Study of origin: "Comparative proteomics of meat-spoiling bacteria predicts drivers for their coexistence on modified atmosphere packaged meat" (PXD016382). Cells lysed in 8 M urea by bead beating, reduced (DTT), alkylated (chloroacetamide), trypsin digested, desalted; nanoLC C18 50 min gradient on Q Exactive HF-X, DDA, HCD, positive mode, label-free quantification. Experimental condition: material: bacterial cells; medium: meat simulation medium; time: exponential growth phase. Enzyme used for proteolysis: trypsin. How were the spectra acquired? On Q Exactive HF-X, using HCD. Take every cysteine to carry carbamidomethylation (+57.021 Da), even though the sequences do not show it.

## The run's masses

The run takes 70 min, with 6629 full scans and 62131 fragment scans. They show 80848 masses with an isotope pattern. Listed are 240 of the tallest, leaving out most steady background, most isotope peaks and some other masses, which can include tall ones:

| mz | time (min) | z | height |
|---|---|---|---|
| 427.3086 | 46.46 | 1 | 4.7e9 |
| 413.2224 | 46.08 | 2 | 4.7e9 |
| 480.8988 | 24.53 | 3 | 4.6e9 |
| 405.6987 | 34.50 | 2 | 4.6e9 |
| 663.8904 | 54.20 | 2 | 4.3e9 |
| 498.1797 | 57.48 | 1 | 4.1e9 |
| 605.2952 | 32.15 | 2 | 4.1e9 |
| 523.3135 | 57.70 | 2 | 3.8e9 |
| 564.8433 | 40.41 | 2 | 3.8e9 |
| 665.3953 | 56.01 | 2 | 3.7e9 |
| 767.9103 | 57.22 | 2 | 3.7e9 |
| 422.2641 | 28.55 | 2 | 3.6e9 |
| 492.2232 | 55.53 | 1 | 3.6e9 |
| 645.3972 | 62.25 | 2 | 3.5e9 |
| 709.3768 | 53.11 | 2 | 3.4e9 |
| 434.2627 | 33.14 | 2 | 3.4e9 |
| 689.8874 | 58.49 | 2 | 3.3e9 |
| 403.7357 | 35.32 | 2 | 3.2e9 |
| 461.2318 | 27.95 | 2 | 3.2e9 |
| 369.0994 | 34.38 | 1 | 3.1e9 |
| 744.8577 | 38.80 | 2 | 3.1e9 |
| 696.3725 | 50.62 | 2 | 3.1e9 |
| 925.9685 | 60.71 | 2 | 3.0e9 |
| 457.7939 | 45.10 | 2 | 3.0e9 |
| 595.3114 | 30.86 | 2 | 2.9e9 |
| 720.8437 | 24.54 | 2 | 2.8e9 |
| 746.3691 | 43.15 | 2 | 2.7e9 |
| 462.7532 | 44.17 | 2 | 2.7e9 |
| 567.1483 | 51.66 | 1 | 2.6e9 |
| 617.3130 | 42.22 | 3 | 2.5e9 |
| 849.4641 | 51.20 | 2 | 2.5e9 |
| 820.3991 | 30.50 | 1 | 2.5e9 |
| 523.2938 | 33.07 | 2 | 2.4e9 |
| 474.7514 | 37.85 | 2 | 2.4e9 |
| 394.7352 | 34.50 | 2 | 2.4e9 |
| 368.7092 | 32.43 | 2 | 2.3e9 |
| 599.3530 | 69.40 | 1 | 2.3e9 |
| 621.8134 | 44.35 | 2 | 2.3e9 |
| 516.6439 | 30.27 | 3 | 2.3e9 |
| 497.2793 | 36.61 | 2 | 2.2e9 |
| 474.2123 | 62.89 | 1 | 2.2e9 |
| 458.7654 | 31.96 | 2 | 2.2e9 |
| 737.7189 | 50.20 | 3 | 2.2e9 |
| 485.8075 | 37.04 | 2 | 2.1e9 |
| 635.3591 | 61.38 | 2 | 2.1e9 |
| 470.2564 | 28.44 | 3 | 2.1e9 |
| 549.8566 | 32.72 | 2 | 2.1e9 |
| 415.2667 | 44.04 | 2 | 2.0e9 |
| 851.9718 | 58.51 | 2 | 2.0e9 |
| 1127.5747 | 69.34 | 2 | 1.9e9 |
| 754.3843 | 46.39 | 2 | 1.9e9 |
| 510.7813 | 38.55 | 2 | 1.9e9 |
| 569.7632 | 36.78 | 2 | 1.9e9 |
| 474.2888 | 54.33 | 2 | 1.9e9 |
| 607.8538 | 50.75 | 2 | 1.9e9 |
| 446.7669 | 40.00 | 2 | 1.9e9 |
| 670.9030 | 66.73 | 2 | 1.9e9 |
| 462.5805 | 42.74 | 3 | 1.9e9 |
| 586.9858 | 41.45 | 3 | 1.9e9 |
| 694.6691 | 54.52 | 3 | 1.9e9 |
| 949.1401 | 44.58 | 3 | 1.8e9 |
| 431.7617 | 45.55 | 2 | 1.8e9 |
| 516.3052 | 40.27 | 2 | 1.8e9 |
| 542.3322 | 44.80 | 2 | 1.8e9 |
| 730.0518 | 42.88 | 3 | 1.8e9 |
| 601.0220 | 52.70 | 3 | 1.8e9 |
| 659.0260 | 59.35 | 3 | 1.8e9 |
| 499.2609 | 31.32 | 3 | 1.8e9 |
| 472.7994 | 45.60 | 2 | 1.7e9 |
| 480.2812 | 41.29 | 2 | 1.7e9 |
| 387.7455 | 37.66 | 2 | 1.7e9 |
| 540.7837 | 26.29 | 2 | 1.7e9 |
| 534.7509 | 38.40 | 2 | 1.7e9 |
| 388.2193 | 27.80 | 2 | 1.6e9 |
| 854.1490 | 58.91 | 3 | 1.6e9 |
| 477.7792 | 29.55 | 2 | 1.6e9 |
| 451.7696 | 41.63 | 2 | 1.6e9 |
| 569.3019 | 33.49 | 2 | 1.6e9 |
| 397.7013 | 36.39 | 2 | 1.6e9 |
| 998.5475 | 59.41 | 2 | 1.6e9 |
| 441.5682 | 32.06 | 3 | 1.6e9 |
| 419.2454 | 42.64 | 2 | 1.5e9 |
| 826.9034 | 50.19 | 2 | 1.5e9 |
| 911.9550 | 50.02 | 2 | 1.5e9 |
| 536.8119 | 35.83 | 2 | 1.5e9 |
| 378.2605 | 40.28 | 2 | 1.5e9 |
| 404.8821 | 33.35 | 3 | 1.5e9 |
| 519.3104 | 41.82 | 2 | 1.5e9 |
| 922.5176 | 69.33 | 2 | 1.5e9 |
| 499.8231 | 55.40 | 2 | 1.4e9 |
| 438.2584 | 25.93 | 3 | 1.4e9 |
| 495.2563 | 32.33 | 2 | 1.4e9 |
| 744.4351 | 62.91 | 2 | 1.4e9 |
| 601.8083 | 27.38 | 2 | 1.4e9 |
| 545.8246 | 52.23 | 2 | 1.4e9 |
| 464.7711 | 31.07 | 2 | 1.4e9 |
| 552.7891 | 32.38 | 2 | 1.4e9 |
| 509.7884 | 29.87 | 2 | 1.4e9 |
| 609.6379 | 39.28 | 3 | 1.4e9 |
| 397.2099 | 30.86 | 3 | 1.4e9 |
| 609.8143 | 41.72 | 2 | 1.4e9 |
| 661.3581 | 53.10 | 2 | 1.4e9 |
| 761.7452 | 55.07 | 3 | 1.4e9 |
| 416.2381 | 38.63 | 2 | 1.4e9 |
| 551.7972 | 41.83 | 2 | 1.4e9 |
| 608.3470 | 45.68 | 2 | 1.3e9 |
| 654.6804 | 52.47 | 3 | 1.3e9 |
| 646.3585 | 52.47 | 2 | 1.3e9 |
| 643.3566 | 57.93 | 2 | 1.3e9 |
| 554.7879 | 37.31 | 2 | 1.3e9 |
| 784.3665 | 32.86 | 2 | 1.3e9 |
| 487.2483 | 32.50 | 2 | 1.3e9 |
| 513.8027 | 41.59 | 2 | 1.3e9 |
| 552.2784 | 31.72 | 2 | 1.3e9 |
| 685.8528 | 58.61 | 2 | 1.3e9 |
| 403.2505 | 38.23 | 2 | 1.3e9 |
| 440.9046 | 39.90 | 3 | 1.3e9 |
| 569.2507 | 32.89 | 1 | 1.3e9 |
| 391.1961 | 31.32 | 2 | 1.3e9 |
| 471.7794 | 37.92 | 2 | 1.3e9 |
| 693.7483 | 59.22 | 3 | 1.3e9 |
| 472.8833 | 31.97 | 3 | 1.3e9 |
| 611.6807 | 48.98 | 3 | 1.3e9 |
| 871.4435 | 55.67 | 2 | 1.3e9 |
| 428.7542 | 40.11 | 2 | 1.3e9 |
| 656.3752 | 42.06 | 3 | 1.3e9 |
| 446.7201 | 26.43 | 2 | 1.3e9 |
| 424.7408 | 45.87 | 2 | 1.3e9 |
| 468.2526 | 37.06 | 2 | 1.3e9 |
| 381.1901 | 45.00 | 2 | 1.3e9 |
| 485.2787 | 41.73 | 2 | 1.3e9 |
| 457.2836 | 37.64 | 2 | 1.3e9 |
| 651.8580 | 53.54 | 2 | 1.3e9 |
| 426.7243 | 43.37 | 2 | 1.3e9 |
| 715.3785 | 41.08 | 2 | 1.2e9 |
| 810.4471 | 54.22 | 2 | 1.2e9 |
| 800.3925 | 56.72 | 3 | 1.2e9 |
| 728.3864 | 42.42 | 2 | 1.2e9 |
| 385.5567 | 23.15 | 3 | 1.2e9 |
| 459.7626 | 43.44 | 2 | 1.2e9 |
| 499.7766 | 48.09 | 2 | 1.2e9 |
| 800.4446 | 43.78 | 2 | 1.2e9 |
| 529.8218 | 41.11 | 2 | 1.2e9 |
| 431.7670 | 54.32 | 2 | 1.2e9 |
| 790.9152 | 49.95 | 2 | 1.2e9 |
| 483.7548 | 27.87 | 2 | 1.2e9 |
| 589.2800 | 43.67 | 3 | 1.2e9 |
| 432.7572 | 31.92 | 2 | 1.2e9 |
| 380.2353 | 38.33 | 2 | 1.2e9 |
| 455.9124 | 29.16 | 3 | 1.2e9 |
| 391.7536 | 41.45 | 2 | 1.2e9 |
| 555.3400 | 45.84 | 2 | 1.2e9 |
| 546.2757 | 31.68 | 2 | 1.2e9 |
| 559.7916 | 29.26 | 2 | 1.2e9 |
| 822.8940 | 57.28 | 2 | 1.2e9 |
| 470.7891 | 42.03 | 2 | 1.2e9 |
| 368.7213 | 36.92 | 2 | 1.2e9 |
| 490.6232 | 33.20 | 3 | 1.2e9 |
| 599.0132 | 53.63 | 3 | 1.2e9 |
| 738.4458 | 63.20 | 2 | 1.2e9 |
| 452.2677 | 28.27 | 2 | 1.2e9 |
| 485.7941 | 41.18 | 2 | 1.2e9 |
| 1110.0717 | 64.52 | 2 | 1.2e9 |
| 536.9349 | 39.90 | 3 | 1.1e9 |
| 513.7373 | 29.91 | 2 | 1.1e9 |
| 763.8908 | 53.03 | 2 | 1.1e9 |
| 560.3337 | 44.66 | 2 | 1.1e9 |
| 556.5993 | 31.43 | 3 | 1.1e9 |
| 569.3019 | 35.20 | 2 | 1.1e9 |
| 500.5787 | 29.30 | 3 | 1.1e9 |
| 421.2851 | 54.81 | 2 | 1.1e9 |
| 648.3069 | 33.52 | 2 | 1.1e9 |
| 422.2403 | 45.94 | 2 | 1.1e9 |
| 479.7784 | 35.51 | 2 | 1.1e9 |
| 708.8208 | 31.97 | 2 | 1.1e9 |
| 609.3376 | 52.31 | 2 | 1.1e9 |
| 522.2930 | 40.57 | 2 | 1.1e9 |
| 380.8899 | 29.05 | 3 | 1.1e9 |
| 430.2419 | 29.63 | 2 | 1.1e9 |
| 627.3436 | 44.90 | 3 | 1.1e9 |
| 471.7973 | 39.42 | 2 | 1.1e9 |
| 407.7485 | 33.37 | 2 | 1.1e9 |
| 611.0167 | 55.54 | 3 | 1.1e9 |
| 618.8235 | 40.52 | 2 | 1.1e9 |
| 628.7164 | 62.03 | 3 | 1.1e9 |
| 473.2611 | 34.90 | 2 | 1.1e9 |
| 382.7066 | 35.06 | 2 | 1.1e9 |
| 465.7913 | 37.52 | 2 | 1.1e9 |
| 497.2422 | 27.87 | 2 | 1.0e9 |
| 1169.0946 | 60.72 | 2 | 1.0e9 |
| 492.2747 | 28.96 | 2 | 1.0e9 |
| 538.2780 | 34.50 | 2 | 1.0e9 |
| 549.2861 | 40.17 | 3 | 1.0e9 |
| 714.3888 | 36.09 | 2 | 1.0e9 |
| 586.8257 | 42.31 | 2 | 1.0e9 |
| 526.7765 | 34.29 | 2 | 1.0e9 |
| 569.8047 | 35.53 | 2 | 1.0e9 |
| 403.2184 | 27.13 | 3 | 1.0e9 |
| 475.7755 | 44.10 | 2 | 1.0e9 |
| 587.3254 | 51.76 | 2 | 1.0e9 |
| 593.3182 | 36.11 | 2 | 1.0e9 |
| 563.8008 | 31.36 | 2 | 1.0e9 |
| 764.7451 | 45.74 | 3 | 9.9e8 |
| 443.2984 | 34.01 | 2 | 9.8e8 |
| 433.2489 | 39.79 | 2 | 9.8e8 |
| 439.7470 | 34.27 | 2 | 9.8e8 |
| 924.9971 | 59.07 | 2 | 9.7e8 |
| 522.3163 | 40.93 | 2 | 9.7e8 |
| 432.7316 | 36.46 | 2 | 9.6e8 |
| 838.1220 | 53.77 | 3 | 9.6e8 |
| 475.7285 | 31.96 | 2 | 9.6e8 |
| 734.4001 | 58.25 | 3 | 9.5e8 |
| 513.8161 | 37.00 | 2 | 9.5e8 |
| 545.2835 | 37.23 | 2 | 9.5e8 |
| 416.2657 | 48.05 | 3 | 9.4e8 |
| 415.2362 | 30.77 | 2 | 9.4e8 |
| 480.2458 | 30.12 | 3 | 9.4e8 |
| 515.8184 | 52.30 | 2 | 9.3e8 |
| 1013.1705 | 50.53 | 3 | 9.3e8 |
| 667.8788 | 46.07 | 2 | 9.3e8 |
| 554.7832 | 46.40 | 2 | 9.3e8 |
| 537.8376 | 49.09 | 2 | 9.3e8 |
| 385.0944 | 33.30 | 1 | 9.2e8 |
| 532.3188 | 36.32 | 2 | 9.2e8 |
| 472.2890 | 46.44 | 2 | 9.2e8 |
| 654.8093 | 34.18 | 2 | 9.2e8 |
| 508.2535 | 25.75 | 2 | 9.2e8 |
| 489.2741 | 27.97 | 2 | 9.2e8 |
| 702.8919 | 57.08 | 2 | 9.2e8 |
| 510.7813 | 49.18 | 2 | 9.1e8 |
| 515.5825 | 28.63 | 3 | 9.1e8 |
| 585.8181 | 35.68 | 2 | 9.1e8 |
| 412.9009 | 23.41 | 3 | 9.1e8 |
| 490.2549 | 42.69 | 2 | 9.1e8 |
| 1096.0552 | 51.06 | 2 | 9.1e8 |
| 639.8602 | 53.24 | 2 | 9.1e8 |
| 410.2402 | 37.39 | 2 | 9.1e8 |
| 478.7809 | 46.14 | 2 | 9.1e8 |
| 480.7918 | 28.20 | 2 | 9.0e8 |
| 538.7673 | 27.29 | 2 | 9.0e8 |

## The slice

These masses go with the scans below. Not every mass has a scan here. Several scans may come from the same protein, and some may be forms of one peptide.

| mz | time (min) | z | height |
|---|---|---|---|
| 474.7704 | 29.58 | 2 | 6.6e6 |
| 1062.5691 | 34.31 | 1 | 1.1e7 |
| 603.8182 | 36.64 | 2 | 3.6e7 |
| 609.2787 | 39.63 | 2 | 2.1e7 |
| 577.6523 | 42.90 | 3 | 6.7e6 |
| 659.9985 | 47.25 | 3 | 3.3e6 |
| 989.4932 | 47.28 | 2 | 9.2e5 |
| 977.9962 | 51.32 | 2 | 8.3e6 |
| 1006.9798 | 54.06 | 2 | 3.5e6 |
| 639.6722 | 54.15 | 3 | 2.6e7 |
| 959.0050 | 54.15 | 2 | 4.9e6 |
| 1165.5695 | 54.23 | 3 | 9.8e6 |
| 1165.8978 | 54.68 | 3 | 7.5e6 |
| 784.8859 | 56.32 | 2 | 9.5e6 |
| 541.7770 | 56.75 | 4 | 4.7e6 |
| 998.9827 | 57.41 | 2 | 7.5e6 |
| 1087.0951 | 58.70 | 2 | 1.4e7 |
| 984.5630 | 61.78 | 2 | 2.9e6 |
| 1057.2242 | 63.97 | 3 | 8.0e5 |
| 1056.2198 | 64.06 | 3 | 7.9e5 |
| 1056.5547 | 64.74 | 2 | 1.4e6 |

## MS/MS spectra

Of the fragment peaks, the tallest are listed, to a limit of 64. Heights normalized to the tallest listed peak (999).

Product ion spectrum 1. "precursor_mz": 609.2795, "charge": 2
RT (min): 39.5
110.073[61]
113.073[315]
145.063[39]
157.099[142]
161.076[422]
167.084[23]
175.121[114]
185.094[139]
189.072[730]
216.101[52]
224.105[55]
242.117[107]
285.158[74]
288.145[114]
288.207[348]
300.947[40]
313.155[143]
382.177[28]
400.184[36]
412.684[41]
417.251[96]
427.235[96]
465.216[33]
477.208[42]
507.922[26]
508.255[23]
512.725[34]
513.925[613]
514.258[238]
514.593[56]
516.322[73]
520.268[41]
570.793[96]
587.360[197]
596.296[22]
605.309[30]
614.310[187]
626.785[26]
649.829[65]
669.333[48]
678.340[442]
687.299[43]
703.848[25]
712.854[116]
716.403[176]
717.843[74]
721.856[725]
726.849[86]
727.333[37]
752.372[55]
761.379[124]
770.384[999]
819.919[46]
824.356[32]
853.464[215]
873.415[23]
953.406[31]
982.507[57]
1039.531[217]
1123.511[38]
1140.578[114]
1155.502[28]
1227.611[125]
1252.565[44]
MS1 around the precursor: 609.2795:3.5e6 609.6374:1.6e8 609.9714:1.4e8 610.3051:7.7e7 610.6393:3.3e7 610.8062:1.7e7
Peptide candidates: {"SGEAFDVSYDK": "possible"}
Source protein: FAD-dependent oxidoreductase (RAK27_07505, A0AAW9JV79), if the peptide is right
What each peak is: y7 at 873.415 | b2 +SG at 145.063

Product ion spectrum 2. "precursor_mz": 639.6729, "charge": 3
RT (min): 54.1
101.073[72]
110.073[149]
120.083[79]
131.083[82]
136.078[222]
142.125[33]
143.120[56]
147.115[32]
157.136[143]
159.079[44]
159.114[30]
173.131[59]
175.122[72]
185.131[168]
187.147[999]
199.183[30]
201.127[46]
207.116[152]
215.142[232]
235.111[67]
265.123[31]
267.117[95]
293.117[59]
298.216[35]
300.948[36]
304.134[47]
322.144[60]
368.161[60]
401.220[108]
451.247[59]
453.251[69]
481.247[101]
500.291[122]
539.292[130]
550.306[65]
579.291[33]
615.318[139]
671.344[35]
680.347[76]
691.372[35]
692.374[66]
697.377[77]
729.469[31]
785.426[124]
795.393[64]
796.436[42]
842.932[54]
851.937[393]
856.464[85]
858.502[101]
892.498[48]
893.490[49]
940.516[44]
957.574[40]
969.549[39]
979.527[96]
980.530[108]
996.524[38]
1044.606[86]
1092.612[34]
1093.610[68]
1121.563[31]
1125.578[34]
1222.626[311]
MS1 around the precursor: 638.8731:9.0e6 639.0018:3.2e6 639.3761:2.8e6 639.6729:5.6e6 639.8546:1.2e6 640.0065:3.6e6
Peptide candidates: {"TILTEHPEAEVFVFER": "confident"}
Source protein: FAD-dependent oxidoreductase (RAK27_07505, A0AAW9JV79)
What each peak is: y1 +R at 175.122 | y4 +VFE at 550.306 | y5 +F at 697.377 | y8 +AEV at 996.524 | y9 +E at 1125.578 | y10 +P at 1222.626 | y11++ +H at 680.347 | y13++ +TE at 795.393 | y14++ +L at 851.937 | b2 +TI at 215.142 | b10 at 1121.563 | y11-H2O++ at 671.344 | y14-H2O++ at 842.932 | a2 at 187.147 | internal TEH at 368.161 | internal LTEH at 481.247 | immonium H at 110.073 | immonium F at 120.083
Looks chimeric with: AYSVEEAVALVK (2+, m/z 639.86): y1 at 147.115 | b2 at 235.111 | b3 at 322.144 | y8 at 858.502 | y9 at 957.574 | y10 at 1044.606

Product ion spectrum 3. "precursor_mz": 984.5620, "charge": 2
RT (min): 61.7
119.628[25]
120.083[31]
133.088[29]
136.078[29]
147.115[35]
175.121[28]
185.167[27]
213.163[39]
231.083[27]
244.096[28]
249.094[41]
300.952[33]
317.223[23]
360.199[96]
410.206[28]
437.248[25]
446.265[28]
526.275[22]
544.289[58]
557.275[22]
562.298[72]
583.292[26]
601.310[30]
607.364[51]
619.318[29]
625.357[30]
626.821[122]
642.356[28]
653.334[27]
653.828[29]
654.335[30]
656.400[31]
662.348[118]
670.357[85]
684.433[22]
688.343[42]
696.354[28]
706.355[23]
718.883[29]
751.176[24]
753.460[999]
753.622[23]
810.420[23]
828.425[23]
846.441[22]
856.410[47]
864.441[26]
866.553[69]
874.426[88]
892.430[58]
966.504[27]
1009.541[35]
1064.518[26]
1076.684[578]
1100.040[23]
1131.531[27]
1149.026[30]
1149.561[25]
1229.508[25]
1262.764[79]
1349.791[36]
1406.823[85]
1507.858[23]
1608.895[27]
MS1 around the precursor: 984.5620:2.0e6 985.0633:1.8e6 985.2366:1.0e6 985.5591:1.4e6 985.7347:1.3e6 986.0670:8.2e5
Peptide candidates: {"LVM[+15.9949]TTGSWPIIPPIEGIK": "confident"}
Source protein: FAD-dependent oxidoreductase (RAK27_07505, A0AAW9JV79)
What each peak is: y1 +K at 147.115 | y3 +GI at 317.223 | y4 +E at 446.265 | y6 +PI at 656.400 | y7 +P at 753.460 | y8 +I at 866.553 | y10 +PI at 1076.684 | y11 +W at 1262.764 | y12 +S at 1349.791 | y13 +G at 1406.823 | y14 +T at 1507.858 | b2 +LV at 213.163 | b3 +M[+15.9949] at 360.199 | b5 +TT at 562.298 | b6 +G at 619.318 | b7 +S at 706.355 | b8 +W at 892.430 | b5-H2O at 544.289 | b6-H2O at 601.310 | b7-CH4SO at 642.356 | b7-H2O at 688.343 | b8-H2O at 874.426 | a2 at 185.167 | a8 at 864.441 | internal M[+15.9949]T-H2O at 231.083 | internal M[+15.9949]T at 249.094 | internal PPIE at 437.248

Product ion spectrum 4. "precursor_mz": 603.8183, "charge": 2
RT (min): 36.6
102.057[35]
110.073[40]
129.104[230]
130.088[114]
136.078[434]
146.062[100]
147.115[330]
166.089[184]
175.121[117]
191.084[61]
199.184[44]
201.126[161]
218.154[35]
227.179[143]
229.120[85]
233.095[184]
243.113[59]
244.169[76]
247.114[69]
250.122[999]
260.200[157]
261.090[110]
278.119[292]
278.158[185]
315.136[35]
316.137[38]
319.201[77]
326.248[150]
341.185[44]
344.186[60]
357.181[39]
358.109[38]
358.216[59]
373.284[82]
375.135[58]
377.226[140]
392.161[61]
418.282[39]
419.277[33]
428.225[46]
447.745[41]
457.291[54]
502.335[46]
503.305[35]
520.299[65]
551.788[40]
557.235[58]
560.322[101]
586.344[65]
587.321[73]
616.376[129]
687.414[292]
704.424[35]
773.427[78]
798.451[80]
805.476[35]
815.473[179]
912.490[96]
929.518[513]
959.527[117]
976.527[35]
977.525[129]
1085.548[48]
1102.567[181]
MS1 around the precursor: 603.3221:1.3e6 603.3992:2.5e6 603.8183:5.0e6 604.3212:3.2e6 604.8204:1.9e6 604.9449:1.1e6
Peptide candidates: {"NYNQANEIIK": "confident"}
Source protein: FAD-dependent oxidoreductase (RAK27_07505, A0AAW9JV79)
What each peak is: y1 +K at 147.115 | y2 +I at 260.200 | y3 +I at 373.284 | y4 +E at 502.335 | y5 +N at 616.376 | y6 +A at 687.414 | y7 +Q at 815.473 | y8 +N at 929.518 | b2 +NY at 278.119 | b3 +N at 392.161 | y1-H2O at 129.104 | y1-NH3 at 130.088 | y7-NH3 at 798.451 | y8-NH3 at 912.490 | b2-NH3 at 261.090 | b3-NH3 at 375.135 | a2 at 250.122 | internal II-CO at 199.184 | internal II at 227.179 | internal NQ at 243.113 | internal ANE at 315.136 | internal NEI at 357.181 | immonium E at 102.057 | immonium Y at 136.078

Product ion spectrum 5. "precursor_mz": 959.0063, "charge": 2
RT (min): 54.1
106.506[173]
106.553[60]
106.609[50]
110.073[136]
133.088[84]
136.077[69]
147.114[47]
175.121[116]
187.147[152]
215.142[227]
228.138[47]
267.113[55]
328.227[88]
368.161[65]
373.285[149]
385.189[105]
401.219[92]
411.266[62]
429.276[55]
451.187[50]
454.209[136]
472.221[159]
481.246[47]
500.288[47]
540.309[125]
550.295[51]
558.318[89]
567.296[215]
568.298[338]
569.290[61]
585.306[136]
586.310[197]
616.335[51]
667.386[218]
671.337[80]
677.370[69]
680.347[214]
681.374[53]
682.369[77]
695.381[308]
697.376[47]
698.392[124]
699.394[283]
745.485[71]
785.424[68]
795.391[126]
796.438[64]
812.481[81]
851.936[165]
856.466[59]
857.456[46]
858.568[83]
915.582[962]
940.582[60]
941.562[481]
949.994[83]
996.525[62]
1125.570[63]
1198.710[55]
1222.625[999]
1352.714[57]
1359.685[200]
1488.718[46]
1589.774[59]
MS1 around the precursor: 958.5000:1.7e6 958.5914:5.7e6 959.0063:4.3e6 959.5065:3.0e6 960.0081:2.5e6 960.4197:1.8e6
The same neutral mass as scan 2, in a different charge state and at about the same time. Recurring here: that scan's y1, y5, y8, y9, y10, y11++, y13++ and y14++.
Peptide candidates: {"TILTEHPEAEVFVFER": "confident"}
Source protein: FAD-dependent oxidoreductase (RAK27_07505, A0AAW9JV79)
What each peak is: y1 +R at 175.121 | y5 at 697.376 | y6 +V at 796.438 | y8 +AE at 996.525 | y9 +E at 1125.570 | y10 +P at 1222.625 | y11 +H at 1359.685 | y11++ at 680.347 | y12 +E at 1488.718 | y13 +T at 1589.774 | y13++ at 795.391 | y14++ +L at 851.936 | b2 +TI at 215.142 | b3 +L at 328.227 | b4 +T at 429.276 | b5 +E at 558.318 | b6 +H at 695.381 | y11-H2O++ at 671.337 | b4-H2O at 411.266 | b5-H2O at 540.309 | b6-H2O at 677.370 | a2 at 187.147 | a6 at 667.386 | prec-H2O++ at 949.994 | internal EH at 267.113 | internal TEH at 368.161 | internal LTEH at 481.246 | immonium H at 110.073

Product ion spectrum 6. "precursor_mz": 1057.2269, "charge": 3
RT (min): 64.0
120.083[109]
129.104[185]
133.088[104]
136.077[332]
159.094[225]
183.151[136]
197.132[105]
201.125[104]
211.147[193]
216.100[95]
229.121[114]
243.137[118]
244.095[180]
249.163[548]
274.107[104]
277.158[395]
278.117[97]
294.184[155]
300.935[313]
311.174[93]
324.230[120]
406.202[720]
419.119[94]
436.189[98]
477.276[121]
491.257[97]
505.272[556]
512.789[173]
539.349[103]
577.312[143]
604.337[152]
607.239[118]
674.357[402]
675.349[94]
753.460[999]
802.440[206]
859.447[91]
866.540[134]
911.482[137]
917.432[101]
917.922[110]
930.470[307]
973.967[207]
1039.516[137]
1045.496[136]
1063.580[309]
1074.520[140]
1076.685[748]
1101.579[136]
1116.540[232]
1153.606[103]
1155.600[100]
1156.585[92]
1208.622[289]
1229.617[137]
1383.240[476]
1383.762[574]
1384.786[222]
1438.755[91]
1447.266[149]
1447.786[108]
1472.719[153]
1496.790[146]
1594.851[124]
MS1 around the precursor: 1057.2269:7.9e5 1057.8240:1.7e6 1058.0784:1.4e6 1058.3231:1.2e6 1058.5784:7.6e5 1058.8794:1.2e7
Peptide candidates: {"SGEAFDVSYDKLVM[+15.9949]TTGSWPIIPPIEGIK as its M+3 isotope": "possible", "SGEAFDVSYDKLVMTTGSW[+15.9949]PIIPPIEGIK as its M+3 isotope": "unlikely"}
Same sequence; the site is what is uncertain.
Source protein: FAD-dependent oxidoreductase (RAK27_07505, A0AAW9JV79), if the peptide is right
What each peak is under the best match: y7 at 753.460 | y8 +I at 866.540 | y10 +PI at 1076.685 | y26++ at 1447.266 | b3 +SGE at 274.107 | b6 +AFD at 607.239 | y1-H2O at 129.104 | y26-NH3++ at 1438.755 | internal PII at 324.230 | immonium F at 120.083 | immonium Y at 136.077 | immonium W at 159.094

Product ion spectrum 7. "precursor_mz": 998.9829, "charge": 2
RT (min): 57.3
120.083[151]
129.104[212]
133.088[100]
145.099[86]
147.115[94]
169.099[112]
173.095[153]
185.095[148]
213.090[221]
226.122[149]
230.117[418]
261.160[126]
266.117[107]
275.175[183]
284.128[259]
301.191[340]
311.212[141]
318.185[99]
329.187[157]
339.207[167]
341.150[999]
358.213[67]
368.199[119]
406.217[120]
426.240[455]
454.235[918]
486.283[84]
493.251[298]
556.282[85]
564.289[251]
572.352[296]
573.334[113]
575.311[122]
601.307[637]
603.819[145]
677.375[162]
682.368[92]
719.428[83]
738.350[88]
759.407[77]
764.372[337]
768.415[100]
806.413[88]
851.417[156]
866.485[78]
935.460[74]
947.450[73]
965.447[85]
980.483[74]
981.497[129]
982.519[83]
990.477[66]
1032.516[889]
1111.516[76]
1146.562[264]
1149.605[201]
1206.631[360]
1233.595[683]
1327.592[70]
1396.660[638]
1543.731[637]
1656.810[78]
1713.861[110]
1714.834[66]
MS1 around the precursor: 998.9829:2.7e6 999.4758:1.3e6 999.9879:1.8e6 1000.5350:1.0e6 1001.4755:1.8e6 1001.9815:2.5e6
Peptide candidates: {"DPAGLFYSNPEELASMGAK": "confident"}
Source protein: FAD-dependent oxidoreductase (RAK27_07505, A0AAW9JV79)
What each peak is: y1 +K at 147.115 | y3 +GA at 275.175 | y4 +M at 406.217 | y5 +S at 493.251 | y6 +A at 564.289 | y7 +L at 677.375 | y8 +E at 806.413 | y9 +E at 935.460 | y10 +P at 1032.516 | y11 +N at 1146.562 | y12 +S at 1233.595 | y13 +Y at 1396.660 | y14 +F at 1543.731 | y15 +L at 1656.810 | b2 +DP at 213.090 | b3 +A at 284.128 | b4 +G at 341.150 | b5 +L at 454.235 | b6 +F at 601.307 | b7 +Y at 764.372 | b9 +SN at 965.447 | y1-H2O at 129.104 | b3-H2O at 266.117 | a2 at 185.095 | a5 at 426.240 | prec-NH3++ at 990.477 | internal PA at 169.099 | internal PAG at 226.122 | internal GLF at 318.185 | internal PAGL at 339.207 | immonium F at 120.083

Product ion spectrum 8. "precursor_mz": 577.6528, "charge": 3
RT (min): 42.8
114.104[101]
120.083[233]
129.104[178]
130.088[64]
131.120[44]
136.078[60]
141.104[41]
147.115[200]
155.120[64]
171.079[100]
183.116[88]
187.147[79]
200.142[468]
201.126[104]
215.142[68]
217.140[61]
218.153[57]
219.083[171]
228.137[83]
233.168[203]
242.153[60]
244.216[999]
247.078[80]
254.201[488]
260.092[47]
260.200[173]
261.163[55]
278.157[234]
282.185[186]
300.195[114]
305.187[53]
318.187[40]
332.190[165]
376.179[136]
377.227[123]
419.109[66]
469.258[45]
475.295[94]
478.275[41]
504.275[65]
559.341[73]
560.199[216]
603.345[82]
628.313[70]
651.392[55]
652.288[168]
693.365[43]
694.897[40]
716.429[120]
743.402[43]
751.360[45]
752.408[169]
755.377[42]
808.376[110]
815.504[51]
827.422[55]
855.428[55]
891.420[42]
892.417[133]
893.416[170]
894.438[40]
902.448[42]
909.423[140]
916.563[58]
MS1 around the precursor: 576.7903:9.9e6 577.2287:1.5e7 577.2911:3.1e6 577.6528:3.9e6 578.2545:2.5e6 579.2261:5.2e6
Peptide candidates: {"NIDTENKTVLVEDIK": "confident"}
Source protein: FAD-dependent oxidoreductase (RAK27_07505, A0AAW9JV79)
What each peak is: y1 +K at 147.115 | y2 +I at 260.200 | y4 +ED at 504.275 | y5 +V at 603.345 | y6 +L at 716.429 | y7 +V at 815.504 | y12++ at 694.897 | y13++ +D at 752.408 | b2 +NI at 228.137 | y1-H2O at 129.104 | y1-NH3 at 130.088 | y13-H2O++ at 743.402 | a2 at 200.142
Looks chimeric with: DMTGVGMMDAK (2+, m/z 578.25): y2 at 218.153 | b2 at 247.078 | y6 at 652.288 | y7 at 751.360 | y8 at 808.376 | y9 at 909.423

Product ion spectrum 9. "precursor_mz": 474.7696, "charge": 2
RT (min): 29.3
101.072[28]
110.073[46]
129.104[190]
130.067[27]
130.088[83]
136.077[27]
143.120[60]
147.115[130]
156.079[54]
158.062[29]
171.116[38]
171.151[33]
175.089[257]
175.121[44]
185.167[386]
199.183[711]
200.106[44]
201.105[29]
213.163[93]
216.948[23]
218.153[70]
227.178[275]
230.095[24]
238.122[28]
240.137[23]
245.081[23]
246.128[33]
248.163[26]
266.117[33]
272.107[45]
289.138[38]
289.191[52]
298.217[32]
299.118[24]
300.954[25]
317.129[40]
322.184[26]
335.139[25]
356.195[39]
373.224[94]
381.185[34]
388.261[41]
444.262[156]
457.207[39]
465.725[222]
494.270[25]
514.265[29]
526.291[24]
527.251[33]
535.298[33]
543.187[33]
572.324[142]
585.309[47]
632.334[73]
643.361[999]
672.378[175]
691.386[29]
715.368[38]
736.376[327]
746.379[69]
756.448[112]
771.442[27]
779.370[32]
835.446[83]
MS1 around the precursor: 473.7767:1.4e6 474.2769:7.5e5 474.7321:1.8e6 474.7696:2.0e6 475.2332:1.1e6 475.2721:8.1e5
Peptide candidates: {"IVGGQLM[+15.9949]SK": "probable", "IVGGQIM[+15.9949]SK": "unlikely"}
The I/L forms fit the peaks equally well.
Source protein: FAD-dependent oxidoreductase (RAK27_07505, A0AAW9JV79)
What each peak is under the best match: y1 +K at 147.115 | y3 +M[+15.9949]S at 381.185 | y4 +L at 494.270 | y7 +GGQ at 736.376 | y8 +V at 835.446 | b2 +IV at 213.163 | y1-H2O at 129.104 | y1-NH3 at 130.088 | y7-CH4SO at 672.378 | y8-CH4SO at 771.442 | a2 at 185.167 | immonium Q at 101.072

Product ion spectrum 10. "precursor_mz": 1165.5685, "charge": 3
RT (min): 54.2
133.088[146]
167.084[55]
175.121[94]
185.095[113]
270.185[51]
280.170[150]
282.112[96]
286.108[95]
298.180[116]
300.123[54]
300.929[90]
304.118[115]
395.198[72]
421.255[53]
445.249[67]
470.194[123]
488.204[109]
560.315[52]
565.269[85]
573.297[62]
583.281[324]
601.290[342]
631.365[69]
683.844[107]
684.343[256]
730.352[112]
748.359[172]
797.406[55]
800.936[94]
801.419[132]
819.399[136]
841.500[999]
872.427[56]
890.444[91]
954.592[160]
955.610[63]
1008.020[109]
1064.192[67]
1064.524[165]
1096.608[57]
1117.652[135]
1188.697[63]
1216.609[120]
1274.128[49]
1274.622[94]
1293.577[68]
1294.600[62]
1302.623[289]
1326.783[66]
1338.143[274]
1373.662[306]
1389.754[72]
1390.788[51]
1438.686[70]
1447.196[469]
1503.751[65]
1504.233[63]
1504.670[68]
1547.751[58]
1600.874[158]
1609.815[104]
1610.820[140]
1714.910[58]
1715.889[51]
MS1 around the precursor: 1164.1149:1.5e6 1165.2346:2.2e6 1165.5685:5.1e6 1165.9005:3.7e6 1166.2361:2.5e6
Peptide candidates: {"TSDPSIFAAGDSCAVHYNPNGGSAYIPLATNAVR as its M+1 isotope": "confident"}
Source protein: FAD-dependent oxidoreductase (RAK27_07505, A0AAW9JV79)
What each peak is: y1 +R at 175.121 | y5 at 560.315 | y6 +A at 631.365 | y8 +PL at 841.500 | y8++ at 421.255 | y9 +I at 954.592 | y10 +Y at 1117.652 | y11 +A at 1188.697 | y14 +GGS at 1389.754 | y16 +PN at 1600.874 | y16++ at 800.936 | y17 +N at 1714.910 | y19++ +HY at 1008.020 | y23++ at 1216.609 | y24++ +D at 1274.128 | y25++ +G at 1302.623 | y26++ +A at 1338.143 | y27++ +A at 1373.662 | y28++ +F at 1447.196 | y29++ +I at 1503.751 | y31+++ +PS at 1064.192 | b3 +TSD at 304.118 | b5 +PS at 488.204 | b6 +I at 601.290 | b7 +F at 748.359 | b8 +A at 819.399 | b9 +A at 890.444 | y28-NH3++ at 1438.686 | b3-H2O at 286.108 | b5-H2O at 470.194 | b6-H2O at 583.281 | b7-H2O at 730.352 | b9-H2O at 872.427 | a6 at 573.297 | internal PS-H2O at 167.084 | internal PS at 185.095 | internal PSI-H2O at 280.170 | internal SDP-H2O at 282.112 | internal PSI at 298.180 | internal SDP at 300.123 | internal PSIF at 445.249 | y31+++ iso1 at 1064.524 | y24++ iso1 at 1274.622

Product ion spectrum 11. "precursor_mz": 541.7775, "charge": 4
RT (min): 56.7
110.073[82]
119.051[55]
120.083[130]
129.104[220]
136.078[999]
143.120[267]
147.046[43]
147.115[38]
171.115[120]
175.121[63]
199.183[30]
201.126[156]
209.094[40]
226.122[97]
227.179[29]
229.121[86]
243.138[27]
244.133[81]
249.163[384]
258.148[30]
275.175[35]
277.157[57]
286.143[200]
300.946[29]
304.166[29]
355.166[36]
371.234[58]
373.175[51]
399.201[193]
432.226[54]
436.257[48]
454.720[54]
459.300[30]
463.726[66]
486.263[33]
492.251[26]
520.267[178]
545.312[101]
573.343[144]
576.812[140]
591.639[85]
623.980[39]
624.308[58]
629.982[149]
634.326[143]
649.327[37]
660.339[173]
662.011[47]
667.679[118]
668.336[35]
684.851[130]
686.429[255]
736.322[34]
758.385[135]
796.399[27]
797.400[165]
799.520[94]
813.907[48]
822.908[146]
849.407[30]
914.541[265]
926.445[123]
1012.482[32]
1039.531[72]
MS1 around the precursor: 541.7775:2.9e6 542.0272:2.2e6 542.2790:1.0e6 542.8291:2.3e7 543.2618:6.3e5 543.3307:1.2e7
Peptide candidates: {"YLDKEFTDILEHDLQER": "confident"}
Source protein: FAD-dependent oxidoreductase (RAK27_07505, A0AAW9JV79)
What each peak is: y1 +R at 175.121 | y2 +E at 304.166 | y3 +Q at 432.226 | y4 +L at 545.312 | y5 +D at 660.339 | y6 +H at 797.400 | y6++ at 399.201 | y7 +E at 926.445 | y7++ at 463.726 | y8 +L at 1039.531 | y8++ at 520.267 | y9++ +I at 576.812 | y10++ +D at 634.326 | y11++ +T at 684.851 | y12++ +F at 758.385 | y13++ +E at 822.908 | y14+++ +K at 591.639 | y15+++ +D at 629.982 | y16+++ +L at 667.679 | b2 +YL at 277.157 | b5 +DKE at 649.327 | b6 +F at 796.399 | b8 +TD at 1012.482 | y7-H2O++ at 454.720 | y13-H2O++ at 813.907 | a2 at 249.163 | internal IL-CO at 199.183 | internal LD-CO at 201.126 | internal IL at 227.179 | internal LD at 229.121 | internal LE at 243.138 | internal DK at 244.133 | internal KE at 258.148 | internal DKE-H2O at 355.166 | internal DKE at 373.175 | internal LDKE at 486.263 | immonium H at 110.073 | immonium F at 120.083 | immonium Y at 136.078

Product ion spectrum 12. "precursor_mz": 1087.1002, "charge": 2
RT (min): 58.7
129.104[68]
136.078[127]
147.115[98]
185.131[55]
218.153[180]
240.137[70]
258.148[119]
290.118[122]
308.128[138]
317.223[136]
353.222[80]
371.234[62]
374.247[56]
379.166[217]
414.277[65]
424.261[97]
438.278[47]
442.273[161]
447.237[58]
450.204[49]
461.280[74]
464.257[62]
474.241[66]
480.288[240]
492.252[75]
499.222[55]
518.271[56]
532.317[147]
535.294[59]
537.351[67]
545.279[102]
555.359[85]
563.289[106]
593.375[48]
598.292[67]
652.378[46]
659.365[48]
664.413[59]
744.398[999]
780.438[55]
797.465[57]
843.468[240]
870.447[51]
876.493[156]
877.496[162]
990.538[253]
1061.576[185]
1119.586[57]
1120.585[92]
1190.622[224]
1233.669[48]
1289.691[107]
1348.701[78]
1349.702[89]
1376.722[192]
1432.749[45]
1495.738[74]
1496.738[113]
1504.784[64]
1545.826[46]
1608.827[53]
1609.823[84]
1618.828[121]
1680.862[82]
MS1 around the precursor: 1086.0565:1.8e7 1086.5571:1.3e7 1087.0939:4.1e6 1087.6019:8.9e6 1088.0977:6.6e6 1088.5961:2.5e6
Peptide candidates: {"GVTLALNQSVEAFVPDASGAVK": "probable"}
Source protein: FAD-dependent oxidoreductase (RAK27_07505, A0AAW9JV79)
What each peak is: y1 +K at 147.115 | y3 +AV at 317.223 | y4 +G at 374.247 | y5 +S at 461.280 | y6 +A at 532.317 | y8 +PD at 744.398 | y9 +V at 843.468 | y10 +F at 990.538 | y11 +A at 1061.576 | y12 +E at 1190.622 | y13 +V at 1289.691 | y14 +S at 1376.722 | y15 +Q at 1504.784 | y16 +N at 1618.828 | b3 +GVT at 258.148 | b4 +L at 371.234 | b5 +A at 442.273 | b6 +L at 555.359 | b8 +NQ at 797.465 | b3-H2O at 240.137 | b4-H2O at 353.222 | b5-H2O at 424.261 | b6-H2O at 537.351 | b7-NH3 at 652.378 | b8-NH3 at 780.438 | a2 at 129.104 | a5 at 414.277 | internal LA at 185.131 | internal PDASGA at 499.222
Looks chimeric with: GSYALALM[+15.9949]DLENPDAIYVAK (2+, m/z 1085.55): y2 at 218.153 | b3 at 308.128 | b4 at 379.166 | y4 at 480.288 | b5 at 492.252 | b6 at 563.289 | y5 at 593.375 | y6 at 664.413 | y8 at 876.493 | y10 at 1119.586

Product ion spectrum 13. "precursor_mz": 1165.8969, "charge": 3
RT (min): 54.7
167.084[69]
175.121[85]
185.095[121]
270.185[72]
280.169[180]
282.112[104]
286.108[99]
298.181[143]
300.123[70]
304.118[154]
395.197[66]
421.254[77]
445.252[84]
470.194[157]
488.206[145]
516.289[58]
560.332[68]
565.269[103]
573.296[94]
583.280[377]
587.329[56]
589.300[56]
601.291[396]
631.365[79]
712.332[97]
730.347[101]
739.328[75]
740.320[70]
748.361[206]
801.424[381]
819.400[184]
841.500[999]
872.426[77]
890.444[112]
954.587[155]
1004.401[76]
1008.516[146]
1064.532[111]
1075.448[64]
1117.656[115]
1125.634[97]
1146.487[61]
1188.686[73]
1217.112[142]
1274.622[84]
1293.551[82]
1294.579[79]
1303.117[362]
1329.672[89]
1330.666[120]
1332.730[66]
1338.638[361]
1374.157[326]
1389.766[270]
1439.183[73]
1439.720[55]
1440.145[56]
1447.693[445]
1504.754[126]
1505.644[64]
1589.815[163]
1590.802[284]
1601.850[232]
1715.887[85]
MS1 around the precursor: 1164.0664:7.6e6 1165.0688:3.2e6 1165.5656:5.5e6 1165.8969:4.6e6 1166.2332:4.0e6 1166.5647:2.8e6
Peptide candidates: {"TSDPSIFAAGDSCAVHYNPN[+0.9840]GGSAYIPLATNAVR as its M+1 isotope": "probable"}
Source protein: FAD-dependent oxidoreductase (RAK27_07505, A0AAW9JV79)
What each peak is: y1 +R at 175.121 | y5 at 560.332 | y6 +A at 631.365 | y8 +PL at 841.500 | y8++ at 421.254 | y9 +I at 954.587 | y10 +Y at 1117.656 | y11 +A at 1188.686 | y13 +GS at 1332.730 | y14 +G at 1389.766 | y16 +PN[+0.9840] at 1601.850 | y16++ at 801.424 | y17 +N at 1715.887 | y19++ +HY at 1008.516 | y23++ at 1217.112 | y24++ +D at 1274.622 | y25++ +G at 1303.117 | y26++ +A at 1338.638 | y27++ +A at 1374.157 | y28++ +F at 1447.693 | y31+++ +PSI at 1064.532 | b3 +TSD at 304.118 | b5 +PS at 488.206 | b6 +I at 601.291 | b7 +F at 748.361 | b8 +A at 819.400 | b9 +A at 890.444 | y28-NH3++ at 1439.183 | b3-H2O at 286.108 | b5-H2O at 470.194 | b6-H2O at 583.280 | b7-H2O at 730.347 | b9-H2O at 872.426 | a6 at 573.296 | internal PS-H2O at 167.084 | internal PS at 185.095 | internal PSI-H2O at 280.169 | internal SDP-H2O at 282.112 | internal PSI at 298.181 | internal SDP at 300.123 | internal PSIF at 445.252 | internal PSIFA at 516.289 | internal PSIFAA at 587.329

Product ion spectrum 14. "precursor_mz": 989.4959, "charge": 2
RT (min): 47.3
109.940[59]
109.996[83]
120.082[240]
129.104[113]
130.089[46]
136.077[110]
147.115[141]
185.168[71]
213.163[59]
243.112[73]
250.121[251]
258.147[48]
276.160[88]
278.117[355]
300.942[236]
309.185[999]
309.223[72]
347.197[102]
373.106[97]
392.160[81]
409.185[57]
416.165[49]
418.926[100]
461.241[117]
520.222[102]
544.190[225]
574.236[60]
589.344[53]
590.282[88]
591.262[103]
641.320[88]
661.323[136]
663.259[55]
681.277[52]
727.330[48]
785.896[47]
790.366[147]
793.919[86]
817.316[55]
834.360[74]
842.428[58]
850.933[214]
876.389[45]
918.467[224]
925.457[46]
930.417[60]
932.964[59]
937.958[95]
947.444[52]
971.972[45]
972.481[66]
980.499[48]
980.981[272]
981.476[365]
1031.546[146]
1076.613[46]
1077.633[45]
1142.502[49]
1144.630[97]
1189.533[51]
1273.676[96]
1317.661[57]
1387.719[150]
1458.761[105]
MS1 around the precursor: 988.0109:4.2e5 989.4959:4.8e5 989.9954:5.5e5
Relative to scan 4, the neutral mass is about 771.36 Da heavier. The peaks in common include scan 4's b2, b3 and y1. Shifted by that mass: scan 4's y2 to 1031.546 (y9 here), y3 to 1144.630 (y10 here), y4 to 1273.676 (y11 here), y5 to 1387.719 (y12 here), y6 to 1458.761 (y13 here).
Peptide candidates: {"NYNQANEIIKEAENAEK": "confident"}
Source protein: FAD-dependent oxidoreductase (RAK27_07505, A0AAW9JV79)
What each peak is: y1 +K at 147.115 | y2 +E at 276.160 | y3 +A at 347.197 | y4 +N at 461.241 | y5 +E at 590.282 | y6 +A at 661.323 | y7 +E at 790.366 | y8 +K at 918.467 | y9 +I at 1031.546 | y10 +I at 1144.630 | y11 +E at 1273.676 | y12 +N at 1387.719 | y13 +A at 1458.761 | y14++ +Q at 793.919 | y15++ +N at 850.933 | b2 +NY at 278.117 | b3 +N at 392.160 | b4 +Q at 520.222 | b5 +A at 591.262 | b7 +NE at 834.360 | b8 +I at 947.444 | b11 +IKE at 1317.661 | y1-H2O at 129.104 | y1-NH3 at 130.089 | y2-H2O at 258.147 | y15-NH3++ at 842.428 | b5-NH3 at 574.236 | b7-NH3 at 817.316 | b8-NH3 at 930.417 | a2 at 250.121 | prec-H2O++ at 980.499 | prec-NH3++ at 980.981 | internal NQ at 243.112 | immonium Y at 136.077 | prec-NH3++ iso1 at 981.476

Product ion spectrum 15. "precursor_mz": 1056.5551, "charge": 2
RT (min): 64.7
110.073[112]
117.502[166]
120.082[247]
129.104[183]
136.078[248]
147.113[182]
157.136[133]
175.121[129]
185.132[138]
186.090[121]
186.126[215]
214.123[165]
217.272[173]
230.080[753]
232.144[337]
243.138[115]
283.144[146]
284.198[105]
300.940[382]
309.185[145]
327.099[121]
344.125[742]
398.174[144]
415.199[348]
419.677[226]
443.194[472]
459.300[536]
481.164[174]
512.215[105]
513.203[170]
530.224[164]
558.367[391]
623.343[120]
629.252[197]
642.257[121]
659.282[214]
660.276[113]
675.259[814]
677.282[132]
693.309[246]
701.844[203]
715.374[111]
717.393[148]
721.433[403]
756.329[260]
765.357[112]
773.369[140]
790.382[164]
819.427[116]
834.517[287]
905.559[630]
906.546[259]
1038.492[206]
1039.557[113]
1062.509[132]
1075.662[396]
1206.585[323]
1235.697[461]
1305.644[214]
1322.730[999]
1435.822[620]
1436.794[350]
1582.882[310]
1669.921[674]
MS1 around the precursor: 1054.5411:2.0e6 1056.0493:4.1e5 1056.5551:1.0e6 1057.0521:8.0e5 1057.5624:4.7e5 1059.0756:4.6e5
Peptide candidates: {"NDNVSFLSCGIALYVGGVVK": "confident"}
Source protein: FAD-dependent oxidoreductase (RAK27_07505, A0AAW9JV79)
What each peak is: y1 +K at 147.113 | y5 at 459.300 | y6 +V at 558.367 | y7 +Y at 721.433 | y8 +L at 834.517 | y9 +A at 905.559 | y11 +GI at 1075.662 | y12 +C at 1235.697 | y13 +S at 1322.730 | y14 +L at 1435.822 | y15 +F at 1582.882 | y16 +S at 1669.921 | b2 +ND at 230.080 | b3 +N at 344.125 | b4 +V at 443.194 | b5 +S at 530.224 | b7 +FL at 790.382 | y1-H2O at 129.104 | b3-NH3 at 327.099 | b5-H2O at 512.215 | b5-NH3 at 513.203 | b6-H2O at 659.282 | b6-NH3 at 660.276 | a4 at 415.199 | internal IA-CO at 157.136 | internal IA at 185.132 | internal NV-CO at 186.126 | internal NV at 214.123 | immonium F at 120.082 | immonium Y at 136.078

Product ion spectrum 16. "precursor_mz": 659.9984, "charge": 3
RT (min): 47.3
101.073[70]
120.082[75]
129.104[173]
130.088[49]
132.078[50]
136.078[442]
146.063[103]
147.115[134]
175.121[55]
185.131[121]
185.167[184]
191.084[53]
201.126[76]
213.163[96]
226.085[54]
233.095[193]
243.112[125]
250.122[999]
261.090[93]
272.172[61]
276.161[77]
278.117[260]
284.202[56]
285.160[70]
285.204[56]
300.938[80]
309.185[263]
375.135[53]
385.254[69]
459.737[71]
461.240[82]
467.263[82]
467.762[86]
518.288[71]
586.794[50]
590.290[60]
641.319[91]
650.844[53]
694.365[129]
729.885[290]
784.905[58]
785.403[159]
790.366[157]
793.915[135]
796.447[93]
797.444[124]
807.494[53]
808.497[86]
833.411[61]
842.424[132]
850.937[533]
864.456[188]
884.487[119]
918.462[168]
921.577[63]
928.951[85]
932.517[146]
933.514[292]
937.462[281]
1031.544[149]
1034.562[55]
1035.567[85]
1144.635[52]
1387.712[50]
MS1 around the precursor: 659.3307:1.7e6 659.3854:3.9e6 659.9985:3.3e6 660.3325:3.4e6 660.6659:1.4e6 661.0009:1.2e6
Same neutral mass as scan 14, in a different charge state and at about the same time. Shared peaks include scan 14's y5, y7, y8, y9, y10, y12, y14++ and y15++.
Peptide candidates: {"NYNQANEIIKEAENAEK": "confident"}
Source protein: FAD-dependent oxidoreductase (RAK27_07505, A0AAW9JV79)
What each peak is: y1 +K at 147.115 | y2 +E at 276.161 | y4 +NA at 461.240 | y5 +E at 590.290 | y7 +EA at 790.366 | y8 +K at 918.462 | y8++ at 459.737 | y9 +I at 1031.544 | y10 +I at 1144.635 | y12 +NE at 1387.712 | y12++ at 694.365 | y13++ +A at 729.885 | y14++ +Q at 793.915 | y15++ +N at 850.937 | b2 +NY at 278.117 | y1-H2O at 129.104 | y1-NH3 at 130.088 | y14-H2O++ at 784.905 | y14-NH3++ at 785.403 | y15-NH3++ at 842.424 | b2-NH3 at 261.090 | b3-NH3 at 375.135 | a2 at 250.122 | internal NQ at 243.112 | immonium Q at 101.073 | immonium Y at 136.078

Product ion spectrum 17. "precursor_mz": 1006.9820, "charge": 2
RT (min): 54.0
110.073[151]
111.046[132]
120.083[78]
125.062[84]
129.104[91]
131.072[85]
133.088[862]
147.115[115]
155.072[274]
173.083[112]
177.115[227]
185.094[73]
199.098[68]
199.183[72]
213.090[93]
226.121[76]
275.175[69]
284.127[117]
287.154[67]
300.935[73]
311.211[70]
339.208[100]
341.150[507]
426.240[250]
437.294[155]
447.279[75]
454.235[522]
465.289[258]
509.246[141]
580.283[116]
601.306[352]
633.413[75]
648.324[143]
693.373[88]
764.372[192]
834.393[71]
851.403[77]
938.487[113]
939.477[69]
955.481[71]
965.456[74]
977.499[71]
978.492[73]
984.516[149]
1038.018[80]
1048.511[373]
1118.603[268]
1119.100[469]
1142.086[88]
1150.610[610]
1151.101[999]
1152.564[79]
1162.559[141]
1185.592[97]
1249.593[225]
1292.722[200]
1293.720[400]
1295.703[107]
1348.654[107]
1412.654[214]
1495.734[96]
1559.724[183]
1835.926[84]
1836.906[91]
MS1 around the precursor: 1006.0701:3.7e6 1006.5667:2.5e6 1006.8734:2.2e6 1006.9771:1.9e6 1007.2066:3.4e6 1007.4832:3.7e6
Against scan 7, this peptide measures about 16.00 Da heavier. Shared peaks include that scan's b3, b4, b5, b6, b7, b9, y1 and y3. Shifted by that mass: that scan's y5 to 509.246, y6 to 580.283, y7 to 693.373, y10 to 1048.511, y11 to 1162.559.
Peptide candidates: {"DPAGLFYSNPEELASM[+15.9949]GAK": "confident"}
Source protein: FAD-dependent oxidoreductase (RAK27_07505, A0AAW9JV79)
What each peak is: y1 +K at 147.115 | y3 +GA at 275.175 | y5 +SM[+15.9949] at 509.246 | y6 +A at 580.283 | y7 +L at 693.373 | y10 +PEE at 1048.511 | y11 +N at 1162.559 | y12 +S at 1249.593 | y13 +Y at 1412.654 | y14 +F at 1559.724 | b2 +DP at 213.090 | b3 +A at 284.127 | b4 +G at 341.150 | b5 +L at 454.235 | b6 +F at 601.306 | b7 +Y at 764.372 | b8 +S at 851.403 | b9 +N at 965.456 | y1-H2O at 129.104 | y10-CH4SO at 984.516 | y12-CH4SO at 1185.592 | y13-CH4SO at 1348.654 | y14-CH4SO at 1495.734 | a2 at 185.094 | a5 at 426.240 | internal PAG at 226.121 | internal PAGL at 339.208 | immonium F at 120.083

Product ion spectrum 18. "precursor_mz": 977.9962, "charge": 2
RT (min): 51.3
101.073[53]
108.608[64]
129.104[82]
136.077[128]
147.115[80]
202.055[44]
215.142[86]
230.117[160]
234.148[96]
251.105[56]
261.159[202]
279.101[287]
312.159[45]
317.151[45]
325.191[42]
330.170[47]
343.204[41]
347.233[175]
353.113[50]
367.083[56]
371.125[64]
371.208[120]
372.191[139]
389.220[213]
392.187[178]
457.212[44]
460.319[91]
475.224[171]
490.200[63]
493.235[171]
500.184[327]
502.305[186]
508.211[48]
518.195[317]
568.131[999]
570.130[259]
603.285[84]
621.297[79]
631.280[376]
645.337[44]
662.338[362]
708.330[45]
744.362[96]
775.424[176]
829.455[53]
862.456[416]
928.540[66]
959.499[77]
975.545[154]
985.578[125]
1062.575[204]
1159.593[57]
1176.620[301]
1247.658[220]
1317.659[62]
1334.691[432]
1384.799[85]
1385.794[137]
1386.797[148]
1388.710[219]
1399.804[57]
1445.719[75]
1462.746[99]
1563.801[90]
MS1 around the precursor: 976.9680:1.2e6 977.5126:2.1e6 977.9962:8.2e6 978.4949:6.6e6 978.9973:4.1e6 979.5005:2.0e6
Peptide candidates: {"YDITQSANSLSLCIQNK": "confident"}
Source protein: FAD-dependent oxidoreductase (RAK27_07505, A0AAW9JV79)
What each peak is: y1 +K at 147.115 | y2 +N at 261.159 | y3 +Q at 389.220 | y4 +I at 502.305 | y5 +C at 662.338 | y6 +L at 775.424 | y7 +S at 862.456 | y8 +L at 975.545 | y9 +S at 1062.575 | y10 +N at 1176.620 | y11 +A at 1247.658 | y12 +S at 1334.691 | y13 +Q at 1462.746 | y14 +T at 1563.801 | b2 +YD at 279.101 | b3 +I at 392.187 | b4 +T at 493.235 | b5 +Q at 621.297 | b6 +S at 708.330 | y1-H2O at 129.104 | y3-H2O at 371.208 | y3-NH3 at 372.191 | y10-NH3 at 1159.593 | y12-NH3 at 1317.659 | y13-NH3 at 1445.719 | b4-H2O at 475.224 | b5-H2O at 603.285 | a2 at 251.105 | internal IT at 215.142 | internal TQ at 230.117 | internal DIT-H2O at 312.159 | internal TQS at 317.151 | internal ITQ-H2O at 325.191 | internal DIT at 330.170 | internal ITQ at 343.204 | immonium Q at 101.073 | immonium Y at 136.077

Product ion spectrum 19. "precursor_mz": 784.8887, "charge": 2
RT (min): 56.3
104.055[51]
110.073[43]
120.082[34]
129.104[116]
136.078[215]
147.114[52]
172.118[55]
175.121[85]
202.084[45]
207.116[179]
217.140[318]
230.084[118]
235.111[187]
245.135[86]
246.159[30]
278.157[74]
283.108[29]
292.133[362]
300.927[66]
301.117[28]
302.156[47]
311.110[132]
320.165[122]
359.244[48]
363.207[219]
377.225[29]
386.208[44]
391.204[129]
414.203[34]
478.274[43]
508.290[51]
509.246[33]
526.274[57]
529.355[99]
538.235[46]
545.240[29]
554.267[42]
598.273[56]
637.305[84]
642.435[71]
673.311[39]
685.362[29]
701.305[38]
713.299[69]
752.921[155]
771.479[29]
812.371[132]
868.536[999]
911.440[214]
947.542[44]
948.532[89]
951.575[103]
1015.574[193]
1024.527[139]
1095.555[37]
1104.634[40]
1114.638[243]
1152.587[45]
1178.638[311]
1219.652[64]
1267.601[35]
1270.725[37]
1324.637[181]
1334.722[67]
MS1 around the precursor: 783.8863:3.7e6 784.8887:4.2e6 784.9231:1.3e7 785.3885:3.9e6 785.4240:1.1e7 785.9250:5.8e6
Peptide candidates: {"MLGN[+0.9840]GAIVVDEYMR": "confident"}
Source protein: FAD-dependent oxidoreductase (RAK27_07505, A0AAW9JV79)
What each peak is: y1 +R at 175.121 | y4 +EYM at 598.273 | y5 +D at 713.299 | y6 +V at 812.371 | y7 +V at 911.440 | y8 +I at 1024.527 | y9 +A at 1095.555 | y10 +G at 1152.587 | y11 +N[+0.9840] at 1267.601 | y12 +G at 1324.637 | b2 +ML at 245.135 | b3 +G at 302.156 | b6 +N[+0.9840]GA at 545.240 | a2 at 217.140 | internal GN[+0.9840]GA at 301.117 | immonium M at 104.055 | immonium Y at 136.078

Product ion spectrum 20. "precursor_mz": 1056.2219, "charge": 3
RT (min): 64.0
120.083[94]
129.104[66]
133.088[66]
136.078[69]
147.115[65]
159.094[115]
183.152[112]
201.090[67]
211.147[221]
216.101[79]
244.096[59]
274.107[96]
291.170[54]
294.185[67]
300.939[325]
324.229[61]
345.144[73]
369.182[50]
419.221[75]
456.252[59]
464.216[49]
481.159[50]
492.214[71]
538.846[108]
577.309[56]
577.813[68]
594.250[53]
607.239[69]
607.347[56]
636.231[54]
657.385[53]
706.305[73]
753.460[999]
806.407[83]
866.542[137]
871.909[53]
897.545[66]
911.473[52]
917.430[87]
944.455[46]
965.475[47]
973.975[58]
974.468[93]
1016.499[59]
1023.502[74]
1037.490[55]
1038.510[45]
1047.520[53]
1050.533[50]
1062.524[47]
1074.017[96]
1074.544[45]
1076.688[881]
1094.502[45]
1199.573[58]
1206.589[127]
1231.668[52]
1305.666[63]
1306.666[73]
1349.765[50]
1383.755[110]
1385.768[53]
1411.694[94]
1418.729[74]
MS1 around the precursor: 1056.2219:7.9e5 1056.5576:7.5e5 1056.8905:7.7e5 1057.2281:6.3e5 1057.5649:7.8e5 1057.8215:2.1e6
Against scan 3, this peptide measures about 1198.53 Da heavier. Recurring here: that scan's y1, y7, y8 and y10. Moved by the same mass: scan 3's b2 to 1411.694 (b13 here).
Peptide candidates: {"SGEAFDVSYDKLVM[+15.9949]TTGSWPIIPPIEGIK": "probable"}
Source protein: FAD-dependent oxidoreductase (RAK27_07505, A0AAW9JV79)
What each peak is: y1 +K at 147.115 | y7 at 753.460 | y8 +I at 866.542 | y10 +PI at 1076.688 | y10++ at 538.846 | b3 +SGE at 274.107 | b4 +A at 345.144 | b5 +F at 492.214 | b6 +D at 607.239 | b7 +V at 706.305 | b13 at 1411.694 | b20++ at 1094.502 | y1-H2O at 129.104 | b16-H2O++ at 871.909 | b19-NH3++ at 1037.490 | a5 at 464.216 | prec-NH3+++ at 1050.533 | internal PI-CO at 183.152 | internal EA at 201.090 | internal PI at 211.147 | internal PII at 324.229 | immonium F at 120.083 | immonium Y at 136.078 | immonium W at 159.094

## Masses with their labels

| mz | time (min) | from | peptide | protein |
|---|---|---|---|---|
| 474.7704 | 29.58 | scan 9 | IVGGQLM[+15.9949]SK | FAD-dependent oxidoreductase (A0AAW9JV79) |
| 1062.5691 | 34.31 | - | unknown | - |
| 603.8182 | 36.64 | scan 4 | NYNQANEIIK | FAD-dependent oxidoreductase (A0AAW9JV79) |
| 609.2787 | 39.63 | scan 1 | SGEAFDVSYDK (uncertain) | FAD-dependent oxidoreductase (A0AAW9JV79), if the peptide is right |
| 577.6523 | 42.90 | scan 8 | NIDTENKTVLVEDIK | FAD-dependent oxidoreductase (A0AAW9JV79) |
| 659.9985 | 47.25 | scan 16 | NYNQANEIIKEAENAEK | FAD-dependent oxidoreductase (A0AAW9JV79) |
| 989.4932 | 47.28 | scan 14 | NYNQANEIIKEAENAEK | FAD-dependent oxidoreductase (A0AAW9JV79) |
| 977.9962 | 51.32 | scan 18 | YDITQSANSLSLCIQNK | FAD-dependent oxidoreductase (A0AAW9JV79) |
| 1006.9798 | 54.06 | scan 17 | DPAGLFYSNPEELASM[+15.9949]GAK | FAD-dependent oxidoreductase (A0AAW9JV79) |
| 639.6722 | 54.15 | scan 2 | TILTEHPEAEVFVFER | FAD-dependent oxidoreductase (A0AAW9JV79) |
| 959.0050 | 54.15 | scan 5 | TILTEHPEAEVFVFER | FAD-dependent oxidoreductase (A0AAW9JV79) |
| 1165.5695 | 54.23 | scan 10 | TSDPSIFAAGDSCAVHYNPNGGSAYIPLATNAVR as its M+1 isotope | FAD-dependent oxidoreductase (A0AAW9JV79) |
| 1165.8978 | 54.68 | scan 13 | TSDPSIFAAGDSCAVHYNPN[+0.9840]GGSAYIPLATNAVR as its M+1 isotope | FAD-dependent oxidoreductase (A0AAW9JV79) |
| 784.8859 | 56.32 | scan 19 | MLGN[+0.9840]GAIVVDEYMR | FAD-dependent oxidoreductase (A0AAW9JV79) |
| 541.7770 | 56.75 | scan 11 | YLDKEFTDILEHDLQER | FAD-dependent oxidoreductase (A0AAW9JV79) |
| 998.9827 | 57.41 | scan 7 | DPAGLFYSNPEELASMGAK | FAD-dependent oxidoreductase (A0AAW9JV79) |
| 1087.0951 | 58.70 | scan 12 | GVTLALNQSVEAFVPDASGAVK | FAD-dependent oxidoreductase (A0AAW9JV79) |
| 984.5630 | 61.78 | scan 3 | LVM[+15.9949]TTGSWPIIPPIEGIK | FAD-dependent oxidoreductase (A0AAW9JV79) |
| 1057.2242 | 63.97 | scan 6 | SGEAFDVSYDKLVM[+15.9949]TTGSWPIIPPIEGIK as its M+3 isotope (only a guess) | FAD-dependent oxidoreductase (A0AAW9JV79), if the peptide is right |
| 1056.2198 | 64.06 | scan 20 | SGEAFDVSYDKLVM[+15.9949]TTGSWPIIPPIEGIK | FAD-dependent oxidoreductase (A0AAW9JV79) |
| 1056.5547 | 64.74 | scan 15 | NDNVSFLSCGIALYVGGVVK | FAD-dependent oxidoreductase (A0AAW9JV79) |

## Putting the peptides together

- Scans 2, 3, 4, 5, 7, 8, 9, 10, 11, 12, 13, 14, 15, 16, 17, 18, 19 and 20: 14 peptides of FAD-dependent oxidoreductase (RAK27_07505, A0AAW9JV79). These scans cover residues 18-72, 81-124, 133-149, 186-224, 257-304 and 386-411 of its 451 residues. Scans 1 and 6 may belong here too.